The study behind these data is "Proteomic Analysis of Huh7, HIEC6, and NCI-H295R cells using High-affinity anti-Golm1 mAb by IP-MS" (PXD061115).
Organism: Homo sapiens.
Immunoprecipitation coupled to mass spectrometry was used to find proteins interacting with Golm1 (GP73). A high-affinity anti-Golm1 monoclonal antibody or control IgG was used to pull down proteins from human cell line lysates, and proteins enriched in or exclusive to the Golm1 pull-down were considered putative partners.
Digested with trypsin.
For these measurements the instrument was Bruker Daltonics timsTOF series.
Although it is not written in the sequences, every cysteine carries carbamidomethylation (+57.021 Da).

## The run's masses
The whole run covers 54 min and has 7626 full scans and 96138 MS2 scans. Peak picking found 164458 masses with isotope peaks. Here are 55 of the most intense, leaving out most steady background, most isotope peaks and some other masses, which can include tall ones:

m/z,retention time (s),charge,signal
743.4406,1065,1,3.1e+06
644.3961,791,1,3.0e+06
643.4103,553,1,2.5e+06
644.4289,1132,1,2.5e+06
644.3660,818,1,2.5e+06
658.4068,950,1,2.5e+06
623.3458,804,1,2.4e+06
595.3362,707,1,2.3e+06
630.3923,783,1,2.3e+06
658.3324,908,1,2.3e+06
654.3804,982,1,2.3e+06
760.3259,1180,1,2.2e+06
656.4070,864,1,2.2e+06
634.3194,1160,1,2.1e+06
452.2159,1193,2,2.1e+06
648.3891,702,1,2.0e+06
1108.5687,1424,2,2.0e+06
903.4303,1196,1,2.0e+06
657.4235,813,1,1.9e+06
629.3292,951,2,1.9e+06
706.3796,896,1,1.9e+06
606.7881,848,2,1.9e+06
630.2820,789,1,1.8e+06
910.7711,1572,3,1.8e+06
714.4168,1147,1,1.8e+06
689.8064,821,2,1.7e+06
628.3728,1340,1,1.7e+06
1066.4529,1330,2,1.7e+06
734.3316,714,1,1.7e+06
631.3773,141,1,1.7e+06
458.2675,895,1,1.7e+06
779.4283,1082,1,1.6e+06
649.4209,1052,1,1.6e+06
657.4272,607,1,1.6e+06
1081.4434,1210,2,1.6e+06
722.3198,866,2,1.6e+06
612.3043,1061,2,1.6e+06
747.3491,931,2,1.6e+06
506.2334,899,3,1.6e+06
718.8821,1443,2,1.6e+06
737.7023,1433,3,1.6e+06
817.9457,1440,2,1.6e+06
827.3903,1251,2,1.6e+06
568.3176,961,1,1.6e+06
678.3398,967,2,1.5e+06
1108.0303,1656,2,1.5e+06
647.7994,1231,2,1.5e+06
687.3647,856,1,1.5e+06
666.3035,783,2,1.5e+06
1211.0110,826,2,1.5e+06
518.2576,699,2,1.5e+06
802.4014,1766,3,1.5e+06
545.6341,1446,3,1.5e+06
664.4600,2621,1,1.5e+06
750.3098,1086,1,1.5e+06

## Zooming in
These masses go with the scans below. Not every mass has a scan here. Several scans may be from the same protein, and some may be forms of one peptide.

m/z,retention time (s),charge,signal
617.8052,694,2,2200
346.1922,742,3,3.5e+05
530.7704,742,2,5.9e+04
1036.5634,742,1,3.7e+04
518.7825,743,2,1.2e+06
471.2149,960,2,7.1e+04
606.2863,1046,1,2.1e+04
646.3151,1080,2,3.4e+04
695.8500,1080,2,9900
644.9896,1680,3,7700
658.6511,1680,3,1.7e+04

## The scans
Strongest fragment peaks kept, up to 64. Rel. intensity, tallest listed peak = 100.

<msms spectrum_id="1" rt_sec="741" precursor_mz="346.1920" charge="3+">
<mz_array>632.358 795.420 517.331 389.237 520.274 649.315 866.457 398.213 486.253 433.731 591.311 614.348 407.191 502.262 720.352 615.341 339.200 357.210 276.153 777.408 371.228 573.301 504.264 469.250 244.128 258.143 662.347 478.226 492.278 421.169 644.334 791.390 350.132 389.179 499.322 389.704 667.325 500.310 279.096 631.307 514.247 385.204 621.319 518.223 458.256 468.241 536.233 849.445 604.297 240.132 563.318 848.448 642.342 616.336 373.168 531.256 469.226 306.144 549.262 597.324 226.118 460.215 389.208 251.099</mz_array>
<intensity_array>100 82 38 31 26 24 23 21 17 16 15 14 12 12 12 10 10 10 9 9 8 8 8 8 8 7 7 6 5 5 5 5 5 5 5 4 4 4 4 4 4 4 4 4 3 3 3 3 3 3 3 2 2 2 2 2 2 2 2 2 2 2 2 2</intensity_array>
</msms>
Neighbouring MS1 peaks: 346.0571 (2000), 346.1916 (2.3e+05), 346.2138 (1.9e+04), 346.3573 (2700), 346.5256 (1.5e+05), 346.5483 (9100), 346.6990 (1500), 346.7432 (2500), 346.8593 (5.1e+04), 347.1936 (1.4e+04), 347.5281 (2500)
Likeliest peptide: VAAYDKLEK (0.99)
Source protein: Myosin-9 (MYH9, P35579)
Interpreted peaks: 276.153: y2, 389.237: y3, 517.331: y4, 632.358: y5, 795.420: y6, 398.213: y6^2, 866.457: y7, 433.731: y7^2, 469.250: y8^2, 258.143: y2-18, 371.228: y3-18, 499.322: y4-18, 500.310: y4-17, 614.348: y5-18, 777.408: y6-18, 389.208: y6-18^2, 389.704: y6-17^2, 848.448: y7-18, 631.307: b6-17, 244.128: int. DK, 251.099: int. YD-28, 279.096: int. YD, 306.144: int. AAY, 350.132: int. AYD, 357.210: int. DKL, 407.191: int. YDK, 421.169: int. AAYD, 478.226: int. AYDK, 486.253: int. DKLE, 520.274: int. YDKL

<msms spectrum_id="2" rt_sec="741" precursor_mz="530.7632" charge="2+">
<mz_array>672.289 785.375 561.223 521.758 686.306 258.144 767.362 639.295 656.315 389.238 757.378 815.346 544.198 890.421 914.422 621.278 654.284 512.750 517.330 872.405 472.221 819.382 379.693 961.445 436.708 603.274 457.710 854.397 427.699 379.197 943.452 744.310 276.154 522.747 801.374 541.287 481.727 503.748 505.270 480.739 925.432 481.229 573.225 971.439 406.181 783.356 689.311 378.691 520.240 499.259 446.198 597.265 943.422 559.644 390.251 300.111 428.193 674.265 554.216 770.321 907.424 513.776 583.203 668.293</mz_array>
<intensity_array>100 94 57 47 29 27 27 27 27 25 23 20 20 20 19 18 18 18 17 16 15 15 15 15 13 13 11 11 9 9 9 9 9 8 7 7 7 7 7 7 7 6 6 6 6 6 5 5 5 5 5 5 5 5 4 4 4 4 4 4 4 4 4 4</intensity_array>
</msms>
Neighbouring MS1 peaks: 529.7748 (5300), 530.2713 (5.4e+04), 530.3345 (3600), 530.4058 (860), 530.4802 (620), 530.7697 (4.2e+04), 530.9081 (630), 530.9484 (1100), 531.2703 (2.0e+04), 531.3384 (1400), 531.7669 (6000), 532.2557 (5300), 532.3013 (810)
Compared with scan 1, this peptide measures about 23.96 Da heavier. The peaks in common include that scan's y2, y3 and y4. Moved by the same mass, divided by the ion's charge: scan 1's y5 to 656.315, y6 to 819.382, y7 to 890.421, y8^2 to 481.229.
Likeliest peptide: VAAYDKLEK and an aluminium ion in place of three protons (+23.958 Da), position not fixed by the fragments (0.90)
Source protein: Myosin-9 (MYH9, P35579)
Interpreted peaks: 276.154: y2, 389.238: y3, 517.330: y4, 656.315: y5, 819.382: y6, 890.421: y7, 961.445: y8, 481.229: y8^2, 544.198: b5, 672.289: b6, 785.375: b7, 914.422: b8, 457.710: b8^2, 258.144: y2-18, 639.295: y5-17, 801.374: y6-18, 872.405: y7-18, 436.708: y7-18^2, 943.452: y8-18, 472.221: y8-18^2, 654.284: b6-18, 767.362: b7-18, 757.378: a7, 521.758: parent-18^2, 481.727: y8^2 isotope

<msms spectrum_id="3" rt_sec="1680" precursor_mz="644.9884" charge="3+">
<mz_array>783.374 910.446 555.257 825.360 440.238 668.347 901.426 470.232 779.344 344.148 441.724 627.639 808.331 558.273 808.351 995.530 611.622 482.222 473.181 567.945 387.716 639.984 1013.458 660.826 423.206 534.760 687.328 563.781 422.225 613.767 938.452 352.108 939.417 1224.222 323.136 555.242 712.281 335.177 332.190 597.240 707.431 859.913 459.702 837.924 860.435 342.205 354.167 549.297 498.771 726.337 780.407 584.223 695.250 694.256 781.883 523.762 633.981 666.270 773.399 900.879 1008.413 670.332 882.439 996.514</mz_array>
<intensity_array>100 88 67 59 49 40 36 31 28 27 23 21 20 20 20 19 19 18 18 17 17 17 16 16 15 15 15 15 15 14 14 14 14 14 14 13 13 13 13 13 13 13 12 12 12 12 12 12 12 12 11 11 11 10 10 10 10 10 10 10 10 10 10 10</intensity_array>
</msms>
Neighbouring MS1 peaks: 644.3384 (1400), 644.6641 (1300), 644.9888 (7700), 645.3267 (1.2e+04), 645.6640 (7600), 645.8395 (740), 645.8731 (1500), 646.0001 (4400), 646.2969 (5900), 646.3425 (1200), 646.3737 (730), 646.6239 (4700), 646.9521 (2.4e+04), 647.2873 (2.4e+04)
Likeliest peptide: LQ(-17.03)QELDDLLVDLDHQR (0.35); else LQQ(-17.03)ELDDLLVDLDHQR (0.35); else another sequence or form (0.30)
The peaks do not settle the modification site.
Source protein: Myosin-9 (MYH9, P35579), if the peptide is right
Interpreted peaks (top candidate): 440.238: y3, 555.257: y4, 668.347: y5, 783.374: y6, 882.439: y7, 441.724: y7^2, 995.530: y8, 910.446: y15^2, 482.222: b4, 825.360: b7, 938.452: b8, 422.225: y3-18, 423.206: y3-17, 660.826: y11-18^2, 781.883: y13-18^2, 901.426: y15-18^2, 335.177: b3-18, 808.331: b7-17, 342.205: int. DLL, 344.148: int. LDD

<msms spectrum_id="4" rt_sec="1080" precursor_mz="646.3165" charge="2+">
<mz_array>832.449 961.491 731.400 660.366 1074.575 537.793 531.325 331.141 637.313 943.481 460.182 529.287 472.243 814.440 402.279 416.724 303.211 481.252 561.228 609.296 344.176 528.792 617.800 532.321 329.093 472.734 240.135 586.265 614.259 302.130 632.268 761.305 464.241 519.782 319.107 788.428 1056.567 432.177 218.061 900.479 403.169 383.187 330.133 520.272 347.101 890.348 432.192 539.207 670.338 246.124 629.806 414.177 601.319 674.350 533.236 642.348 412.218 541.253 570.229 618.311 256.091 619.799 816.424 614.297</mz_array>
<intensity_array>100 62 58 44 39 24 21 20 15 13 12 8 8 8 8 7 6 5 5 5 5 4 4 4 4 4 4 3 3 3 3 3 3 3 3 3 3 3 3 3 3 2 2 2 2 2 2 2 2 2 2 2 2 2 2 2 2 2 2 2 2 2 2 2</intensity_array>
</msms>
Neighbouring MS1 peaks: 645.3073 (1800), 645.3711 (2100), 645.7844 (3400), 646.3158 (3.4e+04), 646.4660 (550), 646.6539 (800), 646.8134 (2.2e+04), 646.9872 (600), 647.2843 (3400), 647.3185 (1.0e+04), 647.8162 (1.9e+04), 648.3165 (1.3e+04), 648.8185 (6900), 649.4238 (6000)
Likeliest peptide: GCLETAEEVKR (0.99)
Source protein: Myosin-9 (MYH9, P35579)
Interpreted peaks: 303.211: y2, 402.279: y3, 531.325: y4, 660.366: y5, 731.400: y6, 832.449: y7, 416.724: y7^2, 961.491: y8, 481.252: y8^2, 1074.575: y9, 537.793: y9^2, 617.800: y10^2, 218.061: b2, 331.141: b3, 460.182: b4, 561.228: b5, 632.268: b6, 761.305: b7, 890.348: b8, 642.348: y5-18, 814.440: y7-18, 943.481: y8-18, 472.243: y8-18^2, 472.734: y8-17^2, 1056.567: y9-18, 528.792: y9-18^2, 529.287: y9-17^2, 609.296: y10-17^2, 614.259: b6-18, 432.192: a4, 533.236: a5, 637.313: parent-18^2

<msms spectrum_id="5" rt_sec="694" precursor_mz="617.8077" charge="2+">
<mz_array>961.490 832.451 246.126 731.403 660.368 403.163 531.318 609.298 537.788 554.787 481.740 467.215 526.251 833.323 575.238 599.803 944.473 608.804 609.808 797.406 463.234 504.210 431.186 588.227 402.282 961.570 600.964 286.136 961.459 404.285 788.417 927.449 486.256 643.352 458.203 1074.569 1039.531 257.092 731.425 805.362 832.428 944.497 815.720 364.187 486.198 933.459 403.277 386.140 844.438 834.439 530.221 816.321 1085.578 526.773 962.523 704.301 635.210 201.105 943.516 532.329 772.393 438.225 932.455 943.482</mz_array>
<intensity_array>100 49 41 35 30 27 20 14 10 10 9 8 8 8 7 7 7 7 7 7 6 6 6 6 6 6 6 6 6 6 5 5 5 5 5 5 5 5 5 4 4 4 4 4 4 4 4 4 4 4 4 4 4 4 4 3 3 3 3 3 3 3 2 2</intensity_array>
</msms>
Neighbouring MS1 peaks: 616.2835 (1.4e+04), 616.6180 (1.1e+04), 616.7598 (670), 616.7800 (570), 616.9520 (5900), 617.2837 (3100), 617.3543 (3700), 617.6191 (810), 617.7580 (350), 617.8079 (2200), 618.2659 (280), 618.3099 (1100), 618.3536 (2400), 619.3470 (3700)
Relative to scan 4, the neutral mass is about 57.02 Da lighter. The peaks in common include that scan's y3, y4, y5, y6, y7, y8, y9 and y9^2. Shifted by that mass: scan 4's b4 to 403.163 (b3 here), b5 to 504.210 (b4 here), b6 to 575.238 (b5 here), b7 to 704.301 (b6 here), b8 to 833.323 (b7 here).
Likeliest peptide: CLETAEEVKR (0.99)
Source protein: Myosin-9 (MYH9, P35579)
Interpreted peaks: 402.282: y3, 531.318: y4, 660.368: y5, 731.403: y6, 832.451: y7, 961.490: y8, 1074.569: y9, 537.788: y9^2, 403.163: b3, 504.210: b4, 575.238: b5, 704.301: b6, 833.323: b7, 643.352: y5-17, 943.482: y8-18, 944.473: y8-17, 486.198: b4-18, 246.126: a2, 608.804: parent-18^2, 609.298: parent-17^2, 486.256: int. EEVK

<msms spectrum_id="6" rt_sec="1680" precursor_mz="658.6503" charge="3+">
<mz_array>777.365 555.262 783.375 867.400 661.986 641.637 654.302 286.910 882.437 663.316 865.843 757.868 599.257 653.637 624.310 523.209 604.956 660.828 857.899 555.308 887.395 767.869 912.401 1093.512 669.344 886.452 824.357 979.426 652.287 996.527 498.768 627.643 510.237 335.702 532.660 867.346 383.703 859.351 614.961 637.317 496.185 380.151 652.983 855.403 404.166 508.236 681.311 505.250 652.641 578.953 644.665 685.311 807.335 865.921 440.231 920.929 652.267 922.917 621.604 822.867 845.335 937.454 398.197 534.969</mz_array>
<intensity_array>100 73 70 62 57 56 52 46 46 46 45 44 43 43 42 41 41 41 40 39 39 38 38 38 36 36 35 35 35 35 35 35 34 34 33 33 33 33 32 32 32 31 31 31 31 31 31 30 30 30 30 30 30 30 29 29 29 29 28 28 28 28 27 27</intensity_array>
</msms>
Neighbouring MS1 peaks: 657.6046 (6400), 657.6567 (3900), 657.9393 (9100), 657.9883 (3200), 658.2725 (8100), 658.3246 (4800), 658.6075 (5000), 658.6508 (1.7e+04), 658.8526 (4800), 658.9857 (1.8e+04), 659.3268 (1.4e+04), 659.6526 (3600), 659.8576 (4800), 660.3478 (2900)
Likeliest peptide: LQQELDDLLVDLDHQR and an aluminium ion in place of three protons (+23.958 Da), position not fixed by the fragments (0.30); else another sequence or form (0.70)
Source protein: Myosin-9 (MYH9, P35579), if the peptide is right
Interpreted peaks: 440.231: y3, 555.262: y4, 807.335: y6, 404.166: y6^2, 510.237: y8^2, 624.310: y10^2, 857.899: y14-18^2, 824.357: b7-18, 937.454: b8-18, 652.641: parent-18^3, 652.983: parent-17^3

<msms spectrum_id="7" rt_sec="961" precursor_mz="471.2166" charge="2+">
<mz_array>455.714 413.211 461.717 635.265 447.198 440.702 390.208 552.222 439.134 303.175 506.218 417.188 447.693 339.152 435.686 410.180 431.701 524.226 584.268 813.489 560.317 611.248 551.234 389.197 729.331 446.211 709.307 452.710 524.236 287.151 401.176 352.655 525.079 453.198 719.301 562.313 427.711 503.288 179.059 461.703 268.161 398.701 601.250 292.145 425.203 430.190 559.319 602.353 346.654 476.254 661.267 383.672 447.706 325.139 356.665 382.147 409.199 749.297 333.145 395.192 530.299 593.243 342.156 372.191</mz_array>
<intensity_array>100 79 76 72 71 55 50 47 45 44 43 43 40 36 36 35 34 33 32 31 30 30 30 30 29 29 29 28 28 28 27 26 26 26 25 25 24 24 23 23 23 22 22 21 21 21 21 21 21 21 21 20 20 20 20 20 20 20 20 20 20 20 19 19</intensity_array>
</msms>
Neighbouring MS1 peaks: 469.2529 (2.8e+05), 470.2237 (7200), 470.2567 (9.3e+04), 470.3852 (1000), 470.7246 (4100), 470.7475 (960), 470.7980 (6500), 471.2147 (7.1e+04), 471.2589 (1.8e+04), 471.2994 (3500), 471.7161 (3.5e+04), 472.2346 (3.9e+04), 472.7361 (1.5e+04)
Likeliest peptide: DLEGLSQR plus an aluminium ion in place of three protons (+23.958 Da), site not determined (0.40); else another sequence or form (0.60)
Source protein: Myosin-9 (MYH9, P35579), if the peptide is right
Interpreted peaks: 303.175: y2, 390.208: y3, 503.288: y4, 560.317: y5, 439.134: b4, 552.222: b5, 372.191: y3-18, 749.297: b7-18, 524.226: a5

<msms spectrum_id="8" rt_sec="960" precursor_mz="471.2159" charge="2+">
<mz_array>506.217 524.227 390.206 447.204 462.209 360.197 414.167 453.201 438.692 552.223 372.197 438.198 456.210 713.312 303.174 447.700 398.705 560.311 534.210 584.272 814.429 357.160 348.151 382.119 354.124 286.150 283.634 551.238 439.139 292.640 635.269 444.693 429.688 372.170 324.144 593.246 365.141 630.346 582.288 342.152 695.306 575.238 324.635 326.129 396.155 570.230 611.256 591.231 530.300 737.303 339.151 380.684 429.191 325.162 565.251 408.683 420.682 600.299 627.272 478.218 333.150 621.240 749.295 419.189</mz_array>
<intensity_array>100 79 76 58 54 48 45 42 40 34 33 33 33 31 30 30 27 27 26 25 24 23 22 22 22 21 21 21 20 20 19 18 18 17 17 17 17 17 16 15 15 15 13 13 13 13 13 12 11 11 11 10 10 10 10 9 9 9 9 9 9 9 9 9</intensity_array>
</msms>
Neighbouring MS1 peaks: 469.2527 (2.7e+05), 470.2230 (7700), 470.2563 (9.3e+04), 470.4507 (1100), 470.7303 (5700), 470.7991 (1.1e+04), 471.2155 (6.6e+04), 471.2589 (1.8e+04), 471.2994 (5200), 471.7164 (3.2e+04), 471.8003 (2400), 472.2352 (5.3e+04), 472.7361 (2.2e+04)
Likeliest peptide: DLEGLSQR and an aluminium ion in place of three protons (+23.958 Da), position not fixed by the fragments (0.90)
Source protein: Myosin-9 (MYH9, P35579)
Interpreted peaks: 303.174: y2, 390.206: y3, 560.311: y5, 713.312: y6, 357.160: y6^2, 382.119: b3, 439.139: b4, 552.223: b5, 286.150: y2-17, 372.197: y3-18, 695.306: y6-18, 348.151: y6-18^2, 534.210: b5-18, 621.240: b6-18, 749.295: b7-18, 354.124: a3, 524.227: a5, 462.209: parent-18^2

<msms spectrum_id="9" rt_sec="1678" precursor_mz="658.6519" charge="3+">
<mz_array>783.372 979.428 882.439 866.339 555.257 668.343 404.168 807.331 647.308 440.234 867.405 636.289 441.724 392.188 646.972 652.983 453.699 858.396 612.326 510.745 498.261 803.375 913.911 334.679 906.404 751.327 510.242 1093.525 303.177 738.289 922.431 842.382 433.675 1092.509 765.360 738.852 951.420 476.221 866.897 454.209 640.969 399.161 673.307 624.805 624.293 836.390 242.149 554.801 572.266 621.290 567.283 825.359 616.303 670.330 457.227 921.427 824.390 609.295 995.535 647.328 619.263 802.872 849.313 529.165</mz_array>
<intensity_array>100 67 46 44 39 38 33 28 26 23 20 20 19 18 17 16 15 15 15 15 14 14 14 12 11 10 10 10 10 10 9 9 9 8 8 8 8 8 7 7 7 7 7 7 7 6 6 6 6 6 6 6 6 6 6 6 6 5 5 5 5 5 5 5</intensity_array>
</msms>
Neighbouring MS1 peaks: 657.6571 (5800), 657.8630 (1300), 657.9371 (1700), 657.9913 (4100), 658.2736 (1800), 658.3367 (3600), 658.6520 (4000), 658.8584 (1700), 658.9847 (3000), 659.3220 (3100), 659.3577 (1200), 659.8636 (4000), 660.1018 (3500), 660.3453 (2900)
Likeliest peptide: LQQELDDLLVDLDHQR with an aluminium ion in place of three protons (+23.958 Da); the site is not settled (0.90)
Source protein: Myosin-9 (MYH9, P35579)
Interpreted peaks: 303.177: y2, 440.234: y3, 555.257: y4, 668.343: y5, 334.679: y5^2, 783.372: y6, 392.188: y6^2, 882.439: y7, 441.724: y7^2, 995.535: y8, 498.261: y8^2, 554.801: y9^2, 802.872: y13^2, 866.897: y14^2, 242.149: b2, 612.326: b5, 751.327: b6, 866.339: b7, 979.428: b8, 1092.509: b9, 836.390: b14^2, 765.360: y6-18, 673.307: y11-17^2, 858.396: y14-17^2, 922.431: y15-17^2, 849.313: b7-17, 652.983: parent-17^3

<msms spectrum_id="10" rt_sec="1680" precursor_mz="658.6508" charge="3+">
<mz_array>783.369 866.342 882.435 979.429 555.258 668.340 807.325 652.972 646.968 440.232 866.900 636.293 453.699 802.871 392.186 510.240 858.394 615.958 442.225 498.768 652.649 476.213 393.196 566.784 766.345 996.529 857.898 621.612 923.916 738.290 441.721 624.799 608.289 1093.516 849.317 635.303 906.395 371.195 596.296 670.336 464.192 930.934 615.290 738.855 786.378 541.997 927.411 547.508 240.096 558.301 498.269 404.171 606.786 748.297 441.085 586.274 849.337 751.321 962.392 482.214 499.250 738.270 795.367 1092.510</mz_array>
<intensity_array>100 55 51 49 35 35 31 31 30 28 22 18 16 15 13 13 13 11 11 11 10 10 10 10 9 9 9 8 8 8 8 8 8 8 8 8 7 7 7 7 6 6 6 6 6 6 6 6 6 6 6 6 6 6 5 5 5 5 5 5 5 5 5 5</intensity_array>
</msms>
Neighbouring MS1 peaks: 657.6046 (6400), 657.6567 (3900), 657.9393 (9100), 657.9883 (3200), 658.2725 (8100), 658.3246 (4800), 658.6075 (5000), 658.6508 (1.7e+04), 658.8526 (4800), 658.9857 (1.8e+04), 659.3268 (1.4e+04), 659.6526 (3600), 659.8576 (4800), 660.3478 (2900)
Same precursor as scan 9 and at about the same time. Shared peaks include scan 9's y5, y6, y6^2, y7, y7^2, y8^2, y13^2 and y14^2.
Likeliest peptide: LQQELDDLLVDLDHQR and an aluminium ion in place of three protons (+23.958 Da), position not fixed by the fragments (0.90)
Source protein: Myosin-9 (MYH9, P35579)
Interpreted peaks: 440.232: y3, 555.258: y4, 668.340: y5, 783.369: y6, 392.186: y6^2, 882.435: y7, 441.721: y7^2, 498.269: y8^2, 802.871: y13^2, 866.900: y14^2, 930.934: y15^2, 499.250: b4, 751.321: b6, 866.342: b7, 979.429: b8, 1092.510: b9, 766.345: y6-17, 857.898: y14-18^2, 858.394: y14-17^2, 482.214: b4-17, 849.317: b7-17, 962.392: b8-17, 652.649: parent-18^3, 652.972: parent-17^3

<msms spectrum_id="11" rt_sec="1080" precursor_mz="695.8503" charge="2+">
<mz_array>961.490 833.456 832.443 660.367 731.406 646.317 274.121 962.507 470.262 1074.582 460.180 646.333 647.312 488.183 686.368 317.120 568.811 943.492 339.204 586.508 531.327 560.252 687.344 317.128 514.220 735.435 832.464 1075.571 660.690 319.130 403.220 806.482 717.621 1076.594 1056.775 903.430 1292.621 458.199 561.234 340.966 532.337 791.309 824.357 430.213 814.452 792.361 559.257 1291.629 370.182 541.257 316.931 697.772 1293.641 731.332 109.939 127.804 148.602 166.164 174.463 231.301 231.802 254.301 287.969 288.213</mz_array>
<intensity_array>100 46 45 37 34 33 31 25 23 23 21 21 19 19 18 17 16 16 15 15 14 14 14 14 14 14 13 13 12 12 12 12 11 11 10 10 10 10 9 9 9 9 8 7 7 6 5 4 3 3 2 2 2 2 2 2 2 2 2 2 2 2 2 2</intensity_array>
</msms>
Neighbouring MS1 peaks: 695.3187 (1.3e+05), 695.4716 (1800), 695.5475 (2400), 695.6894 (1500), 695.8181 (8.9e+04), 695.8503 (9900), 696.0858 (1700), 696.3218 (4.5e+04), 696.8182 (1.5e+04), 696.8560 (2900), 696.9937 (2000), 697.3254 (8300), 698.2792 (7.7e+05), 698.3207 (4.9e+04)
Relative to scan 4, the neutral mass is about 99.07 Da heavier. The two peak together, so the shorter may have broken off the longer in the ion source. The peaks in common include scan 4's y4, y5, y6, y7, y8 and y9. Shifted by that mass: scan 4's b2 to 317.128 (b3 here), b3 to 430.213 (b4 here), b4 to 559.257 (b5 here), b6 to 731.332 (b7 here).
Likeliest peptide: VGCLETAEEVKR (0.99)
Source protein: Myosin-9 (MYH9, P35579)
Interpreted peaks: 531.327: y4, 660.367: y5, 731.406: y6, 832.443: y7, 961.490: y8, 1074.582: y9, 1291.629: y11, 646.317: y11^2, 317.128: b3, 430.213: b4, 559.257: b5, 731.332: b7, 814.452: y7-18, 943.492: y8-18, 687.344: parent-17^2

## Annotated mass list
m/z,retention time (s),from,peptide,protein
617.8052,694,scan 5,CLETAEEVKR,MYH9
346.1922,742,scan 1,VAAYDKLEK,MYH9
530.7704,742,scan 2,"VAAYDKLEK plus an aluminium ion in place of three protons (+23.958 Da), site not determined",MYH9
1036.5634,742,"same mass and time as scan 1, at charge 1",VAAYDKLEK,MYH9
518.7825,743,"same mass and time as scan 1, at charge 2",VAAYDKLEK,MYH9
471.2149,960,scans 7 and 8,DLEGLSQR with an aluminium ion in place of three protons (+23.958 Da) (unlocalised),MYH9
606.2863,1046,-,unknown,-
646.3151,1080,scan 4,GCLETAEEVKR,MYH9
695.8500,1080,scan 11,VGCLETAEEVKR,MYH9
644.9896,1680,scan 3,LQ(-17.03)QELDDLLVDLDHQR (only a guess),"MYH9, if the peptide is right"
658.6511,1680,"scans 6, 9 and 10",LQQELDDLLVDLDHQR with an aluminium ion in place of three protons (+23.958 Da) (unlocalised),MYH9

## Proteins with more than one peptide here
- Scans 1, 2, 4, 5, 8, 9, 10 and 11: 6 peptides of Myosin-9 (MYH9, P35579). These scans cover residues 1377-1388, 1393-1400, 1405-1413 and 1418-1433 of its 1960 residues. Scans 3, 6 and 7 may belong here too.